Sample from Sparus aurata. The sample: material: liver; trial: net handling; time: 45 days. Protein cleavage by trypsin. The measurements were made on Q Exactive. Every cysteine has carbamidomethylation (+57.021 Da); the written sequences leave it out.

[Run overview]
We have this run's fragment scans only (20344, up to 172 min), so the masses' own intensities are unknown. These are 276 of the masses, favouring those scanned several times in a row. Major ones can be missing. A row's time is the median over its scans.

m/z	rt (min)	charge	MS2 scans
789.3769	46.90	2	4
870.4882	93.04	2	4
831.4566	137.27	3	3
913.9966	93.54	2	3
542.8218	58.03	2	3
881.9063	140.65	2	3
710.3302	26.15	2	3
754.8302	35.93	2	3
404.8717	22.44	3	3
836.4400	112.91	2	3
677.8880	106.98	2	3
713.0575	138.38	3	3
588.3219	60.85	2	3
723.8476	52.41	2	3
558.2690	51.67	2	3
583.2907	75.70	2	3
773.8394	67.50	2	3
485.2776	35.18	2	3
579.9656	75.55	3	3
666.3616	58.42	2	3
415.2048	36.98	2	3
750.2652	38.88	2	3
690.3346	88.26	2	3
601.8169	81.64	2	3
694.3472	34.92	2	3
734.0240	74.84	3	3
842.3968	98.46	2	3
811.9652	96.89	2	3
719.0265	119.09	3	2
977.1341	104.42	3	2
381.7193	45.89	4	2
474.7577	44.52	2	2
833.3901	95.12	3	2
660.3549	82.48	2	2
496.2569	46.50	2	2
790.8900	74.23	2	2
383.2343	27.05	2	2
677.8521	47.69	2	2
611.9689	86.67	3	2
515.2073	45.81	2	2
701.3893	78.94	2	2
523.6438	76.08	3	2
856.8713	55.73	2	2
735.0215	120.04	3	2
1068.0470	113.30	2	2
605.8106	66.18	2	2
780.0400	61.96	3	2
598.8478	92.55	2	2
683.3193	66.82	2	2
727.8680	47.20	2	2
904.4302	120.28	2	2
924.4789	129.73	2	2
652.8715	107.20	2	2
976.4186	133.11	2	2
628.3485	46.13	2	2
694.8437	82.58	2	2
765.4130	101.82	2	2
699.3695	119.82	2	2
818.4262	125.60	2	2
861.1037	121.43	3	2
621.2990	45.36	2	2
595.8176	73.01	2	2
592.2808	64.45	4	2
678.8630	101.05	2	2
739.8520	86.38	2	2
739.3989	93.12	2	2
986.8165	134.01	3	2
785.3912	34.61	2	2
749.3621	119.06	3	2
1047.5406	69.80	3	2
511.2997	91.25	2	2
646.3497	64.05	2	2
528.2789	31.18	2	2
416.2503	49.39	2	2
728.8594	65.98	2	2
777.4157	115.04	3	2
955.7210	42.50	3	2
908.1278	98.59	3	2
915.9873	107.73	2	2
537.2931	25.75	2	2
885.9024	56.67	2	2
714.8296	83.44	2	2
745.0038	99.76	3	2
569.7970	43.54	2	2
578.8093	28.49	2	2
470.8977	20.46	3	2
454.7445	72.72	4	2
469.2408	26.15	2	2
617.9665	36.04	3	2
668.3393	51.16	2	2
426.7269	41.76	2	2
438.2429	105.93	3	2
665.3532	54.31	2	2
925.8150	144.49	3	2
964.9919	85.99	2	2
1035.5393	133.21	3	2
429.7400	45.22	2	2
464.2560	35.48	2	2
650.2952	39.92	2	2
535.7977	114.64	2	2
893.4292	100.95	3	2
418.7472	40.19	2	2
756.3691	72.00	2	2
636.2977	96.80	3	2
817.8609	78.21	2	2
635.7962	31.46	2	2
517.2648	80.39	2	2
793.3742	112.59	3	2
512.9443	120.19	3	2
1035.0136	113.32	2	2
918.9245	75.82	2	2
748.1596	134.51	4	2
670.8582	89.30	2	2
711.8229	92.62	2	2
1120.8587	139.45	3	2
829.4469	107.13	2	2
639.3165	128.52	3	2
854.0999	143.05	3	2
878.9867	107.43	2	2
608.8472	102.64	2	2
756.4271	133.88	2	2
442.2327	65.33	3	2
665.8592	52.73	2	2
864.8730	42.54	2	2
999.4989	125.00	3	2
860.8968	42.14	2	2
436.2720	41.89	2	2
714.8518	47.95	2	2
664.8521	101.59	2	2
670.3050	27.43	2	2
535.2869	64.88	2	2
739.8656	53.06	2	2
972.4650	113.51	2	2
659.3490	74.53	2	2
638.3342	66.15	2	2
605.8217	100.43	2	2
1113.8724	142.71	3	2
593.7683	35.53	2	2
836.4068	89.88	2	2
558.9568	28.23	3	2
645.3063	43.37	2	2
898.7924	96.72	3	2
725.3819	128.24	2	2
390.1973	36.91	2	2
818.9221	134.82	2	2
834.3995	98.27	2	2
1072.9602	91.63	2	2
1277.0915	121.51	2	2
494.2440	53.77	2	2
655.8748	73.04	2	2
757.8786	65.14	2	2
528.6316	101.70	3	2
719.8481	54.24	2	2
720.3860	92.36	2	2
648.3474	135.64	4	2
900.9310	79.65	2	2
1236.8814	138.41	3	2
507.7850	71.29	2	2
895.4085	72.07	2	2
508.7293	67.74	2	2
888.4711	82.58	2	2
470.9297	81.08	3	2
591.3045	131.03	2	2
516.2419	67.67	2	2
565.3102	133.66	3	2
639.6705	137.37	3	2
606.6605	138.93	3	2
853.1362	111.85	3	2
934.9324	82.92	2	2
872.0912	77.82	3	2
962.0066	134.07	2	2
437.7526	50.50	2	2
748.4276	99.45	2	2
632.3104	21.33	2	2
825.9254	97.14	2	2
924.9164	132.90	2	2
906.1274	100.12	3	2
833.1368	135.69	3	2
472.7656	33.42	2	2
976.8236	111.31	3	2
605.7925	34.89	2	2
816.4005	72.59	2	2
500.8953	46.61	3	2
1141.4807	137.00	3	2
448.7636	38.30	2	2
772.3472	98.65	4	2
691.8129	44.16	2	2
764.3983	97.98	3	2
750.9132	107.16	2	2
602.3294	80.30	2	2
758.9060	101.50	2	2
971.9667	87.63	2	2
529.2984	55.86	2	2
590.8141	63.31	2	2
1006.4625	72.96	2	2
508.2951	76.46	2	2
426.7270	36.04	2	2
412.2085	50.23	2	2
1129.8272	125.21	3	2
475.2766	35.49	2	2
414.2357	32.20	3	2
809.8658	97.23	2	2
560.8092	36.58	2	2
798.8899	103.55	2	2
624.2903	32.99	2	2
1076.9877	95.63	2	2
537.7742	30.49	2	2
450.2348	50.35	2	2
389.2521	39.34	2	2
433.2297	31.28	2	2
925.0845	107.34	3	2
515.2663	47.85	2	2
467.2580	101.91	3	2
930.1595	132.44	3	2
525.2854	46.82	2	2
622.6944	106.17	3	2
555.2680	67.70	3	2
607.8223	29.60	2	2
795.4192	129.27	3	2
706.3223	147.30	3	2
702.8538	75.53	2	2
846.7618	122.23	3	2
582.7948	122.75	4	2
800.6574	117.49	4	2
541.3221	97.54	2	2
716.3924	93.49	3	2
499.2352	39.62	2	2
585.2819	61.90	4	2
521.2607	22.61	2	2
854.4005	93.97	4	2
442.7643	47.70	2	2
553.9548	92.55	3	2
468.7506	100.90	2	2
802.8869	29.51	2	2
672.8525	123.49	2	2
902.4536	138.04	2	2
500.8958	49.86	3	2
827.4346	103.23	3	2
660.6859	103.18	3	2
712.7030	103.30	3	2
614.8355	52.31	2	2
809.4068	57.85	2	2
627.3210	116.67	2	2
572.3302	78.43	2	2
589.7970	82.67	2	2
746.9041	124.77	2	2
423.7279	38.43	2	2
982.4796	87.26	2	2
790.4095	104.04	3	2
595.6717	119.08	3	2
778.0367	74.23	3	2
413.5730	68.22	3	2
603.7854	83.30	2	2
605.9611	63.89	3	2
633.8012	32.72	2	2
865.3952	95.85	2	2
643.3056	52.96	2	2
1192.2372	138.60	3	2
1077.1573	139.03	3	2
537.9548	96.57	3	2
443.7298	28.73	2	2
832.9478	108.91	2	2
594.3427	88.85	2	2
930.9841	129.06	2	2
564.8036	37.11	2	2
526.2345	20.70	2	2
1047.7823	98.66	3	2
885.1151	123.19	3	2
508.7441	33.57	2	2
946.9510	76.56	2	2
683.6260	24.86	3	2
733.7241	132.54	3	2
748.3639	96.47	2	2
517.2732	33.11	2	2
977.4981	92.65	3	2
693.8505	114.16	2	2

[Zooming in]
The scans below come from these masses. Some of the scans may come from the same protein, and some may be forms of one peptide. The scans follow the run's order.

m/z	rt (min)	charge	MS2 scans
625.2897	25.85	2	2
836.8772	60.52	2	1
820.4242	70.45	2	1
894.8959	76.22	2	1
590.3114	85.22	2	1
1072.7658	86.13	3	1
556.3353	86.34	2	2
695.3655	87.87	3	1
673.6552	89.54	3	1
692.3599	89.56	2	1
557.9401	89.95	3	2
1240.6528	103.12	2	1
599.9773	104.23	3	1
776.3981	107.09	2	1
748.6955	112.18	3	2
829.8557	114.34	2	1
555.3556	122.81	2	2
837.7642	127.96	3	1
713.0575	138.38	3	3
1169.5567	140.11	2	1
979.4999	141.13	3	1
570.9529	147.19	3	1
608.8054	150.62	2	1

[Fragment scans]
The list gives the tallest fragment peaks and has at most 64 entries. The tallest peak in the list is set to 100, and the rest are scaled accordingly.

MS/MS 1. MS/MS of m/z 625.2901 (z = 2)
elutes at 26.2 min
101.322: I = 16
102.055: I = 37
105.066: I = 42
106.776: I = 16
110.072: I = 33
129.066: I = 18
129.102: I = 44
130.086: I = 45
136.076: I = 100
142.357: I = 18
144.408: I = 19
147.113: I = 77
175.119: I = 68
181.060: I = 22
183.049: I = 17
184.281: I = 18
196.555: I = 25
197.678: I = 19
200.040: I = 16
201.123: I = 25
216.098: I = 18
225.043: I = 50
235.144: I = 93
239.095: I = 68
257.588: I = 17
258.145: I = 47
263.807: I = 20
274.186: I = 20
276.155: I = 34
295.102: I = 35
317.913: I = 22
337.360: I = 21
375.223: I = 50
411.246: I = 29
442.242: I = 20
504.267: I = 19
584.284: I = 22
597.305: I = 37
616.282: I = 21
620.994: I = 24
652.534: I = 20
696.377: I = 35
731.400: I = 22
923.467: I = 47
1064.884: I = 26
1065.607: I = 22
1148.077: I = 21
Peak assignments:
102.055 immonium E
129.102 y(1)-H2O
130.086 y(1)-NH3
147.113 y(1)
258.145 y(2)-H2O
276.155 y(2)
375.223 y(3)
504.267 y(4)
616.282 p-H2O++
731.400 y(6)
Call: QQM[Oxidation]DNLEVEK
How sure: high, 99%
Protein: Major vault protein (MVP, A0A671WGR6)

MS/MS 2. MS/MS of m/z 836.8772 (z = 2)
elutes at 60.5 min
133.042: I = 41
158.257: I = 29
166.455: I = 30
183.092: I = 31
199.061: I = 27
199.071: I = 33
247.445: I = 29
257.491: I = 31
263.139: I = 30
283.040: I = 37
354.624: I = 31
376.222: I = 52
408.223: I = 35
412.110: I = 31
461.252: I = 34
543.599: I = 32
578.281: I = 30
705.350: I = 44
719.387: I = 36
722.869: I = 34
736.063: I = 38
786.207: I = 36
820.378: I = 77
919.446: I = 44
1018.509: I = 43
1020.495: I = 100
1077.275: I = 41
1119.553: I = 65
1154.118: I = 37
Peak assignments:
133.042 immonium C(cam)
705.350 y(6)
820.378 y(7)
919.446 y(8)
1020.495 y(9)
Call: YSCELTVDTNTVDR
How sure: fairly high, 90%
Protein: B30.2/SPRY domain-containing protein (A0A671XCN8)

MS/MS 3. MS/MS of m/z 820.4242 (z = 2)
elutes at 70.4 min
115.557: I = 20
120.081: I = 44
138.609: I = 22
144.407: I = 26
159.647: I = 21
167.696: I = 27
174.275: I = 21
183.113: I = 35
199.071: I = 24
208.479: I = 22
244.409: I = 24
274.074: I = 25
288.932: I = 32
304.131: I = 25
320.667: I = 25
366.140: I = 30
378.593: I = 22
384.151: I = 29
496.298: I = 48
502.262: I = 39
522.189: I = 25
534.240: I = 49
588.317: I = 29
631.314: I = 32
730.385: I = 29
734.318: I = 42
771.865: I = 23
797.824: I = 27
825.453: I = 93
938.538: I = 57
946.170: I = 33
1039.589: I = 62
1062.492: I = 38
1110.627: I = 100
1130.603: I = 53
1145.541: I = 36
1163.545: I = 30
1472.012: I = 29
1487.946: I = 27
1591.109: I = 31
Peak assignments:
384.151 b(5)-NH3
496.298 y(4)
825.453 y(7)
938.538 y(8)
1039.589 y(9)
1110.627 y(10)
Call: GAGTNEATITEVLAHR
How sure: fairly high, 90%
Protein: a variant or close relative of Annexin (ANXA4, A0A671WJ10)

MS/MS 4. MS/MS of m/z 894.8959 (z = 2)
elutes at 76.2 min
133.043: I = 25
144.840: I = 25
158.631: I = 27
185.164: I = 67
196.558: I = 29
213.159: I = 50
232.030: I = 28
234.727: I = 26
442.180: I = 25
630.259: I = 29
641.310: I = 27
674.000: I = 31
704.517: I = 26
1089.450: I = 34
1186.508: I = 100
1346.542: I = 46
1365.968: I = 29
Peak assignments:
133.043 immonium C(cam)
185.164 a(2)
213.159 b(2)
641.310 y(5)
1089.450 y(9)
1186.508 y(10)
1346.542 y(11)
Call: VLTECPAMMDTEYTK
How sure: fairly high, 90%
Protein: Exportin-2 (CSE1L, A0A671U0K0)

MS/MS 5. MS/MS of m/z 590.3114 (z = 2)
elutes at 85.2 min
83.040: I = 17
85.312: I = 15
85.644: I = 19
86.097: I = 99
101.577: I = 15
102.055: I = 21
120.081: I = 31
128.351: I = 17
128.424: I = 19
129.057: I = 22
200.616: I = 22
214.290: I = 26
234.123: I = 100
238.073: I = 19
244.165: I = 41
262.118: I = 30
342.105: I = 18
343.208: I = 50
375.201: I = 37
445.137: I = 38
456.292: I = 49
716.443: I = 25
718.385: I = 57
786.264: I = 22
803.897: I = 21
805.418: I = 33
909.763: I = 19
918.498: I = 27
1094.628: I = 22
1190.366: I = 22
Peak assignments:
86.097 immonium L/I
120.081 immonium F
234.123 a(2)
262.118 b(2)
375.201 b(3)
718.385 y(6)
805.418 y(7)
918.498 y(8)
Call: NFLSPYVSPR
How sure: fairly high, 90%
Protein: Transferrin receptor protein 1 (LOC115573414, A0A671UQF5)

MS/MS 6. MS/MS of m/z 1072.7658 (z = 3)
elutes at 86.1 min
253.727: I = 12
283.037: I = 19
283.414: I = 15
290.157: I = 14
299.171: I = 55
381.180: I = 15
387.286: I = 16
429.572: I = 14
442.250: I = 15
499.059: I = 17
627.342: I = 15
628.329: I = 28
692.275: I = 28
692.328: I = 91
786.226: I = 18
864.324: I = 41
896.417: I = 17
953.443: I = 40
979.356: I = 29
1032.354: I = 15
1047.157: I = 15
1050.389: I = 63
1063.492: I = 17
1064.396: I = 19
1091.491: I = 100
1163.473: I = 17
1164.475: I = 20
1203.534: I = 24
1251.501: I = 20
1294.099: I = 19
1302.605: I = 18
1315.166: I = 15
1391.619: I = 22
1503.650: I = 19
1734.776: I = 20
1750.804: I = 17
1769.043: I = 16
Peak assignments:
692.275 y(5)
864.324 y(7)
979.356 y(8)
1050.389 y(9)
1063.492 a(8)
1091.491 b(8)
1163.473 y(10)
1164.475 y(10) 13C
Call: FFTDNRFYPNTCCNESIADGDCNENR
How sure: fairly high, 90%
Protein: Tetraspanin (tspan34a, A0A671U1Z1)
Probably co-isolated: AINISQQSTSYGGFPVDSM[Oxidation]K, 2+, precursor 1073.51. Ions: b(3) 299.171, y(3) 381.180, b(6) 627.342, y(6) 692.328, y(8) 896.417, y(9) 953.443, y(11) 1203.534, y(13) 1391.619

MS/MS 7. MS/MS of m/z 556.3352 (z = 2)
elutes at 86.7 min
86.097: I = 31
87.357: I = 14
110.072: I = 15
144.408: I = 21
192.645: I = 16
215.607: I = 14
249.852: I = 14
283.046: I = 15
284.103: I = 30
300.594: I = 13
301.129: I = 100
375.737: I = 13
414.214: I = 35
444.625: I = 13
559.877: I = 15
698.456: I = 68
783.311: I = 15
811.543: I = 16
Peak assignments:
86.097 immonium L/I
110.072 immonium H
301.129 b(2)
414.214 b(3)
698.456 y(6)
811.543 y(7)
Call: YHIPLLLSR
How sure: fairly high, 90%
Protein: 5-hydroxyisourate hydrolase (LOC115580264, A0A671UUY3)

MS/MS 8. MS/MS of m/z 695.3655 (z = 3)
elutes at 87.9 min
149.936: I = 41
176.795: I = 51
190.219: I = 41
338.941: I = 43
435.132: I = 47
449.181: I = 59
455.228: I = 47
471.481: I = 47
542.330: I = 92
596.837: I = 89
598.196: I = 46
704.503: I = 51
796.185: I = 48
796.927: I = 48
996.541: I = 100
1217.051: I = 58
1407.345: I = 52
Peak assignments:
435.132 b(3)-NH3
542.330 y(5)
596.837 y(12)++
996.541 y(10)
Call: QYCVILDPVGPDGKPQLGK
How sure: low, 60%
Protein: Major vault protein (MVP, A0A671WGR6), if the peptide is right

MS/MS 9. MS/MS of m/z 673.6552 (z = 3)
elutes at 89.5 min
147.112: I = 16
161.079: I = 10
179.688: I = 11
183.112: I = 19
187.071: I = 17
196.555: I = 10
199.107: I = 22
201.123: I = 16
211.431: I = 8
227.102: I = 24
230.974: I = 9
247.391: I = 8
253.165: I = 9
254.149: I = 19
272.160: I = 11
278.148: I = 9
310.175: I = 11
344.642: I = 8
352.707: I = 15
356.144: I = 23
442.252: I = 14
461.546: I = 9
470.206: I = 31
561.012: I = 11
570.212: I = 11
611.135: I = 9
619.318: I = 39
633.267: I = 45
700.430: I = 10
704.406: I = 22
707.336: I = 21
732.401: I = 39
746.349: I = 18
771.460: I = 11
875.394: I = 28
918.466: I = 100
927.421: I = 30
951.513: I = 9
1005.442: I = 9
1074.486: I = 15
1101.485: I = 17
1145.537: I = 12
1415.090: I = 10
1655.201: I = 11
Peak assignments:
147.112 y(1)
187.071 int. AD
199.107 int. PE-CO
227.102 int. PE
253.165 b(2)-NH3
310.175 y(2)
356.144 int. PEE
470.206 y(3)
619.318 b(5)
633.267 y(4)
704.406 a(6)
732.401 b(6)
746.349 y(5)
875.394 y(6)
918.466 b(8)
1101.485 y(8)
Call: LREYGIADPEEIYCYK
How sure: high, 99%
Protein: Acyl-coenzyme A oxidase (ACOX1, A0A671YH45)
Probably co-isolated: ISAFGYLECSAK, 2+, precursor 673.33. Ions: b(2) 201.123, b(3) 272.160, y(6) 707.336, y(8) 927.421, y(9) 1074.486

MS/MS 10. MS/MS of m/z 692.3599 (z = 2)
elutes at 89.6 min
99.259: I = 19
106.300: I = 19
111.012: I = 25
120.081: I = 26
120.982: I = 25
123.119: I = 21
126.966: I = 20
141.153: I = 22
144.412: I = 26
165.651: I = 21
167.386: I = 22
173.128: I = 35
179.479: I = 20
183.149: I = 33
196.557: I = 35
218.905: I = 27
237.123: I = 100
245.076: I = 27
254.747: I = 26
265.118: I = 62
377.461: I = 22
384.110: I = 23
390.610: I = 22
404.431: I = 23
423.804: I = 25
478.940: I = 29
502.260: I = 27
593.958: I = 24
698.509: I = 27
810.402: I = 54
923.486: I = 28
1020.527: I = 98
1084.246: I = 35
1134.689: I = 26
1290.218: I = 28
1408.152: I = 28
Peak assignments:
237.123 a(2)
265.118 b(2)
502.260 y(8)-NH3++
810.402 y(6)
923.486 y(7)
1020.527 y(8)
Call: TYVPLTEEIYR
How sure: fairly high, 90%
Protein: long-chain-fatty-acid--CoA ligase (zgc:101540, A0A671VW23)

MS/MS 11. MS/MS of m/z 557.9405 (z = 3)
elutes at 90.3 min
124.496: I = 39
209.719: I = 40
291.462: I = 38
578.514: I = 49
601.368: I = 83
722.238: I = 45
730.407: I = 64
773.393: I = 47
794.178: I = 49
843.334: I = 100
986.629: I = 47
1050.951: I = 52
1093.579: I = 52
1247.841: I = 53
Peak assignments:
601.368 y(7)
730.407 y(8)
843.334 b(8)
Call: VPDSGEEEVEAAVAAAK
How sure: low, 60%
Protein: 2-aminomuconic semialdehyde dehydrogenase (ALDH8A1, A0A671W9X5), if the peptide is right

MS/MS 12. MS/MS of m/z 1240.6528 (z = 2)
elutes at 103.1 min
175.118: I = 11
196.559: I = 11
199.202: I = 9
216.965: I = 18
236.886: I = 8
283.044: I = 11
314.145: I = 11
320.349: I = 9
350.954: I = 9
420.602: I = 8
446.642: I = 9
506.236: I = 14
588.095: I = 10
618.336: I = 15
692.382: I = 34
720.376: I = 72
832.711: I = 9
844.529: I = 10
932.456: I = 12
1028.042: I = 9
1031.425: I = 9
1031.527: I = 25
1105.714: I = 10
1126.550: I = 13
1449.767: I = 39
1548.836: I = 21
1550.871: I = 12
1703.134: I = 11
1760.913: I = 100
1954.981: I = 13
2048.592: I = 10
Peak assignments:
175.118 y(1)
314.145 b(4)
692.382 a(8)
720.376 b(8)
932.456 b(10)
1031.527 b(11)
1126.550 y(11)
1449.767 y(14)
1548.836 y(15)
1760.913 y(17)
1954.981 y(19)
Call: AGNALVGHPDVPLISFTGSTATAQR
How sure: fairly high, 90%
Protein: 2-aminomuconic semialdehyde dehydrogenase (ALDH8A1, A0A671W9X5)

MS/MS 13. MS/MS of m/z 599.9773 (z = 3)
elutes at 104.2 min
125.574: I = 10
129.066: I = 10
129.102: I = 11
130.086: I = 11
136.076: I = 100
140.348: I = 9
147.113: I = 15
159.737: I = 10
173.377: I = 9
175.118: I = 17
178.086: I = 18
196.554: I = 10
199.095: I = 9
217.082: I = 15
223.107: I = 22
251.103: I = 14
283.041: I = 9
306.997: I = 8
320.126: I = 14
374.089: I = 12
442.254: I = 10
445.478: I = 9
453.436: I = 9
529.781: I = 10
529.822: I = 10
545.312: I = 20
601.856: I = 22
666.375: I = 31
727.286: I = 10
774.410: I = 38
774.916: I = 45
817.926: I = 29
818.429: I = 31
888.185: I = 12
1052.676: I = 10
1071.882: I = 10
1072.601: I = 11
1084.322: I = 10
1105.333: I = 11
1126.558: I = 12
Peak assignments:
136.076 immonium Y
175.118 y(1)
217.082 int. SE
223.107 a(2)
251.103 b(2)
320.126 b(3)-H2O
545.312 y(10)++
601.856 y(11)++
666.375 y(12)++
774.410 y(14)++
774.916 y(14)++ 13C
817.926 y(15)++
818.429 y(15)++ 13C
1072.601 y(10)-NH3
Call: YSSEEIAMATVTALRR
How sure: fairly high, 90%
Protein: Fructose-bisphosphate aldolase (ALDOC, A0A671WRF5)

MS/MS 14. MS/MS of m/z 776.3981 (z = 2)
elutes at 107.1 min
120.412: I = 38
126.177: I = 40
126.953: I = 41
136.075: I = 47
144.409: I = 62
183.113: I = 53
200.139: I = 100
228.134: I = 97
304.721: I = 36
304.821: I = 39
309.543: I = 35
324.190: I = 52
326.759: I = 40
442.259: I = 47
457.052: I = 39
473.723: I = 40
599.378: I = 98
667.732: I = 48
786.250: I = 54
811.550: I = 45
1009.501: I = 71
Peak assignments:
136.075 immonium Y
200.139 a(2)
228.134 b(2)
324.190 b(3)-NH3
599.378 y(5)
1009.501 y(8)
Call: QVLAMCSYPELLK
How sure: fairly high, 90%
Protein: alanine transaminase (B6A7X7)

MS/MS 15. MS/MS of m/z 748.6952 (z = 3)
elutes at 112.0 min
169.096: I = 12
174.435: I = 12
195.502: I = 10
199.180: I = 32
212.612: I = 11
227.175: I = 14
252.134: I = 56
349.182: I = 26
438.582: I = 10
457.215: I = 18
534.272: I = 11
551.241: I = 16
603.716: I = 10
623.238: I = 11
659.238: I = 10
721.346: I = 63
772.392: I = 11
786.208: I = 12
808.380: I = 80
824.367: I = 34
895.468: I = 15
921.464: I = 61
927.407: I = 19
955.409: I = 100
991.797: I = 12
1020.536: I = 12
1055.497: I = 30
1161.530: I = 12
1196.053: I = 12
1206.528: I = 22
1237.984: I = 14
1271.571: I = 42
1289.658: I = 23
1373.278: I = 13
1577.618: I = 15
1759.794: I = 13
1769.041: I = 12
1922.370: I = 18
Peak assignments:
169.096 int. PA
349.182 y(3)
457.215 b(4)
551.241 y(5)
721.346 y(7)
808.380 y(8)
824.367 b(7)
921.464 y(9)
927.407 a(8)
955.409 b(8)
1020.536 y(10)
1206.528 b(11)-H2O
1289.658 y(13)
Call: RNAN[Deamidated]GYFMPATVISGISDSSR
How sure: medium, 75%
Could also be: RN[Deamidated]ANGYFMPATVISGISDSSR (very low, 10%)
Protein: 2-aminomuconic semialdehyde dehydrogenase (ALDH8A1, A0A671W9X5)

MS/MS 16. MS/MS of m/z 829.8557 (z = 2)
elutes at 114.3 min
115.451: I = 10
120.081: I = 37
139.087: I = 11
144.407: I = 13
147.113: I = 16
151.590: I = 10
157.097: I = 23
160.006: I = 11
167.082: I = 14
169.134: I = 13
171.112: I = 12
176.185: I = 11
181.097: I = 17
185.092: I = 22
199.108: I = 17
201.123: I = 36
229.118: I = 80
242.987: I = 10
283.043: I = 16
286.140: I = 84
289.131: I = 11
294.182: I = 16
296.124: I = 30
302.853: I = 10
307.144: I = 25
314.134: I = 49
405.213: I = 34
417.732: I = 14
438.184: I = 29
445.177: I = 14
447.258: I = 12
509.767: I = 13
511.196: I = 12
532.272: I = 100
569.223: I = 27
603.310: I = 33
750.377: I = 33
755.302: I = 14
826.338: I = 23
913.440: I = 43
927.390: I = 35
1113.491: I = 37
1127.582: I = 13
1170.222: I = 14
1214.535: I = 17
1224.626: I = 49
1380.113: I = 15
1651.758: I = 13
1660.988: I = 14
Peak assignments:
147.113 y(1)
157.097 a(2)
167.082 b(2)-H2O
185.092 b(2)
286.140 a(3)
289.131 y(2)-H2O
296.124 b(3)-H2O
307.144 y(2)
314.134 b(3)
438.184 y(3)
445.177 b(4)
569.223 y(4)
755.302 y(5)
826.338 y(6)
927.390 y(7)
1113.491 y(9)
1214.535 y(10)
Call: PSEMTSVTAWMMCK
How sure: high, 99%
Protein: 2-aminomuconic semialdehyde dehydrogenase (ALDH8A1, A0A671W9X5)

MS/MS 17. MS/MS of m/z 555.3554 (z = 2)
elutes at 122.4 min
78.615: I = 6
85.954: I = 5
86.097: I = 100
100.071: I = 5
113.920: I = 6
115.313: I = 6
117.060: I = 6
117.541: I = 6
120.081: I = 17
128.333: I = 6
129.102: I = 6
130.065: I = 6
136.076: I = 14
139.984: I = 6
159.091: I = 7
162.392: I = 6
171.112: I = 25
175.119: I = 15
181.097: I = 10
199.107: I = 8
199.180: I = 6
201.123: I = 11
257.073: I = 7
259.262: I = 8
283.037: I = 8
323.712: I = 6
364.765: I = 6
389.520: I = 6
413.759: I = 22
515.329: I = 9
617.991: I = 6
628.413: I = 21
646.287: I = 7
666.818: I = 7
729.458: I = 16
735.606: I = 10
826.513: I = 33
Peak assignments:
86.097 immonium L/I
171.112 b(2)
175.119 y(1)
181.097 int. PT-H2O
199.107 int. PT
413.759 y(7)++
515.329 y(4)
628.413 y(5)
729.458 y(6)
826.513 y(7)
Call: LGLPTINLLR
How sure: high, 99%
Protein: glucuronosyltransferase (LOC115573261, A0A671YTP2)

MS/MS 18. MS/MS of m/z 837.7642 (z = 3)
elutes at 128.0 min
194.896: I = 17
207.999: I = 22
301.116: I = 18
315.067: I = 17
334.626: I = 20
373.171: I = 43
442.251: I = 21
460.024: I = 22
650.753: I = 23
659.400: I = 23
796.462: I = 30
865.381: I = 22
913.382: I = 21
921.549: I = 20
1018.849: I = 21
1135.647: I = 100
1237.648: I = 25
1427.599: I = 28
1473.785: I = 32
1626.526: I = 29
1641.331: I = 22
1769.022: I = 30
Peak assignments:
301.116 int. QGD
373.171 b(4)
659.400 y(7)
796.462 y(8)
1135.647 y(11)
Call: ISGDINQGDFSELPELHALSAGLK
How sure: low, 60%
Protein: Acyl-coenzyme A oxidase (ACOX1, A0A671YH45), if the peptide is right

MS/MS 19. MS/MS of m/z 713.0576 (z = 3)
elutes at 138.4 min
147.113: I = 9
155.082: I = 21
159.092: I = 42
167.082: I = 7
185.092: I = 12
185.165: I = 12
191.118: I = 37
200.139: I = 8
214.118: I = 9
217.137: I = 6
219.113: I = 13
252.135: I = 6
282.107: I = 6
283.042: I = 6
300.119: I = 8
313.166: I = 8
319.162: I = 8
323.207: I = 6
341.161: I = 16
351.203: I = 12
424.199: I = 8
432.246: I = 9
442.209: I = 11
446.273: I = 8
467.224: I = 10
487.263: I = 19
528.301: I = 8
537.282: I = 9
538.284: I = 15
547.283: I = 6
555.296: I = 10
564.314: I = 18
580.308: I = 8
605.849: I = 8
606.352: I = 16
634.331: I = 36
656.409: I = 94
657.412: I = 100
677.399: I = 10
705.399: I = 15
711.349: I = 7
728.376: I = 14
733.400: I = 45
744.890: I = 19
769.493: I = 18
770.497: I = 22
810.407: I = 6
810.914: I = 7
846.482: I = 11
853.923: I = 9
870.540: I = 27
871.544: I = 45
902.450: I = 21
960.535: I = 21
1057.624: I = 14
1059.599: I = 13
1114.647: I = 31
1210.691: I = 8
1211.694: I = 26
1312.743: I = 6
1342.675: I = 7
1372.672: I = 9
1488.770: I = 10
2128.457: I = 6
Peak assignments:
217.137 a(2)
487.263 y(5)
634.331 y(6)
705.399 y(14)++
711.349 b(7)-NH3
728.376 b(7)
733.400 y(7)
846.482 y(8)
960.535 y(9)
1059.599 y(10)
1312.743 y(13)
Call: LMQQAGVPPGVVNIVFGTGPR
How sure: fairly high, 90%
Protein: 2-aminomuconic semialdehyde dehydrogenase (ALDH8A1, A0A671W9X5)
Probably co-isolated: LVPGWTLPITIGR, 2+, precursor 711.93. Ions: y(4) 446.273, y(6) 656.409, y(7) 769.493, y(8) 870.540, y(11) 1210.691

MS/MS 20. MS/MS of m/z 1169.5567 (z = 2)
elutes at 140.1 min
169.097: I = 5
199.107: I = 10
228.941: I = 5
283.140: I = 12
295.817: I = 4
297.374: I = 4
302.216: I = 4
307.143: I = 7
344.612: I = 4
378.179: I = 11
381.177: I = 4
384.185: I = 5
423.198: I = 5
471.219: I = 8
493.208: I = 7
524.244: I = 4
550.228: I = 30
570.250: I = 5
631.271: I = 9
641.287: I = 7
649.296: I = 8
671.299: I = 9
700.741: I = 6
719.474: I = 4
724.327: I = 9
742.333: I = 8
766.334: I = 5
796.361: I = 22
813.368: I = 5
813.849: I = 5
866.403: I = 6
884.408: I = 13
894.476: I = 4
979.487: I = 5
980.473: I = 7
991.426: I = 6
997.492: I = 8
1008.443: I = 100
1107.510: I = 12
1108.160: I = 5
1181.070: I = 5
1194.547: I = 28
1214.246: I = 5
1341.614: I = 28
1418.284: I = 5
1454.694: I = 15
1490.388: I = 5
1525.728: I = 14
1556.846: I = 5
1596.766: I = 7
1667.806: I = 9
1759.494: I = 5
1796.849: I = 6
Peak assignments:
169.097 int. PA
199.107 b(2)
283.140 int. PAN
307.143 y(2)
378.179 y(3)
384.185 b(4)
471.219 b(5)
493.208 y(4)
524.244 b(6)-H2O
550.228 y(5)
570.250 int. PANSAE
631.271 int. PDFVGD
649.296 y(6)
671.299 b(7)
724.327 b(8)-H2O
742.333 b(8)
796.361 y(7)
813.368 b(9)
866.403 b(10)-H2O
884.408 b(10)
979.487 b(11)-H2O
980.473 b(11)-NH3
997.492 b(11)
1008.443 y(9)
1107.510 y(10)
1194.547 y(11)
1341.614 y(12)
1454.694 y(13)
1525.728 y(14)
1596.766 y(15)
1667.806 y(16)
1796.849 y(17)
Call: TPANSAEAAALFSVPDFVGDACK
How sure: high, 99%
Protein: Major vault protein (MVP, A0A671WGR6)

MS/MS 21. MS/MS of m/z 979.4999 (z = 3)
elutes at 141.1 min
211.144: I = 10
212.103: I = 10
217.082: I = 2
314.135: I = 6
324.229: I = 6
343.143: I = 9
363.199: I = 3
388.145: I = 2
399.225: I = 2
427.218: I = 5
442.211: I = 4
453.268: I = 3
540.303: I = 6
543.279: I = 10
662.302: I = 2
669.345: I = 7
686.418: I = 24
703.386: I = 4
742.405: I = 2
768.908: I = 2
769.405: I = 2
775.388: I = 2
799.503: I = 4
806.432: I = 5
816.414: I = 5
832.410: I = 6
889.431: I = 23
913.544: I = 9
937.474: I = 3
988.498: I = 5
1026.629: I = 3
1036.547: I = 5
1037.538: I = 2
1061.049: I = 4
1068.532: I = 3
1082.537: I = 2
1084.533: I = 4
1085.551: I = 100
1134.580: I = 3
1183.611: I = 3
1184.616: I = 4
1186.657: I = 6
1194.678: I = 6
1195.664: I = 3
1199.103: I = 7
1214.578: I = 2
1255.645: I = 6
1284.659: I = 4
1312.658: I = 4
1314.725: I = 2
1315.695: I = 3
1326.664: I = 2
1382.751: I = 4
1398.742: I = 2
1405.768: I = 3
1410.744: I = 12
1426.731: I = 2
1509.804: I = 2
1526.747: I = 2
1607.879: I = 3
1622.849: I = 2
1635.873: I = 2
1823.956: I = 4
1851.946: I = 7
Peak assignments:
211.144 int. PI
212.103 int. PN
217.082 b(2)
314.135 b(3)
324.229 int. PIL
343.143 int. MPN
399.225 a(4)
427.218 b(4)
442.211 int. PNMV
453.268 int. PILE
540.303 b(5)
543.279 y(10)++
662.302 y(5)
669.345 b(6)
775.388 y(6)
816.414 b(7)
832.410 y(7)
889.431 y(8)
988.498 y(9)
1061.049 y(19)++
1068.532 y(10)-NH3
1085.551 y(10)
1134.580 y(20)++
1184.616 y(11)
1199.103 y(21)++
1255.645 y(22)++
1382.751 a(12)
1410.744 b(12)
1526.747 y(14)
1823.956 a(16)
1851.946 b(16)
Call: TDPILEFPRPLMPNMVPVGGINCNVR
How sure: high, 99%
Protein: glucuronosyltransferase (LOC115573261, A0A671YTP2)
Probably co-isolated: VSGWGNTM[Oxidation]SSVSGDQLQCLNIPILSTR, 3+, precursor 979.48. Ions: y(3) 363.199, y(6) 686.418, y(7) 799.503, y(8) 913.544, y(9) 1026.629, y(10) 1186.657, y(11) 1314.725

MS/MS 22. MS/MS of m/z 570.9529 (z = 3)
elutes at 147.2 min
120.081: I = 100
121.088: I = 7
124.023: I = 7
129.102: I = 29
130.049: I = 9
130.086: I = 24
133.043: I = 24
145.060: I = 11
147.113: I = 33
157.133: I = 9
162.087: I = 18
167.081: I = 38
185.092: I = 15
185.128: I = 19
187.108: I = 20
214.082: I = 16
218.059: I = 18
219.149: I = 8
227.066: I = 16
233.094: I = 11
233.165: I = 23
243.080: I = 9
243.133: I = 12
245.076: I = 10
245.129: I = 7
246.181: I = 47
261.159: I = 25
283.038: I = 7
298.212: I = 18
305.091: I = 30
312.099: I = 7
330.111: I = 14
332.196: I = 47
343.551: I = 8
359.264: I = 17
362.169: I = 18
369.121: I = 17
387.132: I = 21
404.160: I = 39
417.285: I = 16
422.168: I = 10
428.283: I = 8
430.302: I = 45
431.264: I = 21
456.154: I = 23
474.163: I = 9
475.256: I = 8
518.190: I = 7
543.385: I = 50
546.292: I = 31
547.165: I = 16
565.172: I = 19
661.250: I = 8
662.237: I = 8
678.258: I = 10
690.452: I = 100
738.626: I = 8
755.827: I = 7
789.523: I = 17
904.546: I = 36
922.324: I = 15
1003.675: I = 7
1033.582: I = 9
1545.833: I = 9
Peak assignments:
120.081 immonium F
129.102 y(1)-H2O
130.086 y(1)-NH3
133.043 immonium C(cam)
145.060 int. SG
147.113 y(1)
157.133 int. LA-CO
185.128 int. LA
218.059 int. GC
227.066 int. ED-H2O
233.094 a(2)
233.165 int. FL-CO
243.080 b(2)-H2O
243.133 int. LE
245.076 int. ED
246.181 y(2)
261.159 int. FL
298.212 int. LAI
305.091 int. SGC
330.111 b(3)-H2O
332.196 int. FLA
359.264 y(3)
362.169 int. DVF
387.132 b(4)-H2O
430.302 y(4)
431.264 int. VFLA
475.256 int. DVFL
518.190 int. CLED
543.385 y(5)
547.165 b(5)-H2O
565.172 b(5)
678.258 b(6)
690.452 y(6)
789.523 y(7)
904.546 y(8)
922.324 b(8)
1033.582 y(9)
Call: EMSGCLEDVFLAIVK
How sure: high, 99%
Protein: Annexin (ANXA4, A0A671WJ10)

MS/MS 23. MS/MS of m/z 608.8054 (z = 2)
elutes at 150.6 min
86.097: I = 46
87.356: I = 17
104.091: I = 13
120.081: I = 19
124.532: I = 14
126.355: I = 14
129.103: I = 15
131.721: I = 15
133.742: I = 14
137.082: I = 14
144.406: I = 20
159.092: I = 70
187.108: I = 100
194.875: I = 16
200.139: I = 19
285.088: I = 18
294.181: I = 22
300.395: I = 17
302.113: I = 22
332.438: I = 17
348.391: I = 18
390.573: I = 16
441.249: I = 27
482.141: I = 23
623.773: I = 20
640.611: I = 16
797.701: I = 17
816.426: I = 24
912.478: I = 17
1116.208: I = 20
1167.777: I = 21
Peak assignments:
86.097 immonium L/I
120.081 immonium F
129.103 y(1)-H2O
159.092 immonium W
187.108 a(2)
294.181 y(2)
302.113 int. WD
441.249 y(3)
816.426 y(6)
Call: DVWDFIFFK
How sure: fairly high, 90%
Protein: Leucine--tRNA ligase, cytoplasmic (LARS1, A0A671UWT6)

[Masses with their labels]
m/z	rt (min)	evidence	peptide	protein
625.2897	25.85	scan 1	QQM[Oxidation]DNLEVEK	MVP
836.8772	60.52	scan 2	YSCELTVDTNTVDR	B30.2/SPRY domain-containing protein (A0A671XCN8)
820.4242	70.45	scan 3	GAGTNEATITEVLAHR	a variant or close relative of ANXA4
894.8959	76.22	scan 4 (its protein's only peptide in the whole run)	VLTECPAMMDTEYTK	CSE1L (rests on one peptide)
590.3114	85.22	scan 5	NFLSPYVSPR	Transferrin receptor protein 1 (A0A671UQF5)
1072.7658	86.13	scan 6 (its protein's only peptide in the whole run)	FFTDNRFYPNTCCNESIADGDCNENR	tspan34a (rests on one peptide)
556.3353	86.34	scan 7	YHIPLLLSR	5-hydroxyisourate hydrolase (A0A671UUY3)
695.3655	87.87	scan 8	QYCVILDPVGPDGKPQLGK (uncertain)	MVP, if the peptide is right
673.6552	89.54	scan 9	LREYGIADPEEIYCYK	ACOX1
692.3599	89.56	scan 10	TYVPLTEEIYR	long-chain-fatty-acid--CoA ligase (A0A671VW23)
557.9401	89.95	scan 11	VPDSGEEEVEAAVAAAK (uncertain)	ALDH8A1, if the peptide is right
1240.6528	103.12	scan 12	AGNALVGHPDVPLISFTGSTATAQR	ALDH8A1
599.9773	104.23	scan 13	YSSEEIAMATVTALRR	ALDOC
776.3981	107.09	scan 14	QVLAMCSYPELLK	alanine transaminase (B6A7X7)
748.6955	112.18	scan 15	RNAN[Deamidated]GYFMPATVISGISDSSR (site uncertain)	ALDH8A1
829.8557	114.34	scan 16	PSEMTSVTAWMMCK	ALDH8A1
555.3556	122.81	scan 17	LGLPTINLLR	glucuronosyltransferase (A0A671YTP2)
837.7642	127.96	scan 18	ISGDINQGDFSELPELHALSAGLK (uncertain)	ACOX1, if the peptide is right
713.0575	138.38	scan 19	LMQQAGVPPGVVNIVFGTGPR	ALDH8A1
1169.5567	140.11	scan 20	TPANSAEAAALFSVPDFVGDACK	MVP
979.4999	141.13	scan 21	TDPILEFPRPLMPNMVPVGGINCNVR	glucuronosyltransferase (A0A671YTP2)
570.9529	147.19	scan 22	EMSGCLEDVFLAIVK	ANXA4
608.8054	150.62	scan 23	DVWDFIFFK	LARS1

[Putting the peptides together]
- Scans 1 and 20: 2 peptides of Major vault protein (MVP, A0A671WGR6). These scans cover residues 582-604 and 795-804 of its 882 residues. Scan 8 may belong here too.
- Scans 3 and 22: 2 peptides of Annexin (ANXA4, A0A671WJ10) or of its close relatives.
- Scans 12, 15, 16 and 19: 4 peptides of 2-aminomuconic semialdehyde dehydrogenase (ALDH8A1, A0A671W9X5). These scans cover residues 180-239 and 367-387 of its 488 residues. Scan 11 may belong here too.
- Scans 17 and 21: 2 peptides of glucuronosyltransferase (LOC115573261, A0A671YTP2). These scans cover residues 165-174 and 259-284 of its 513 residues.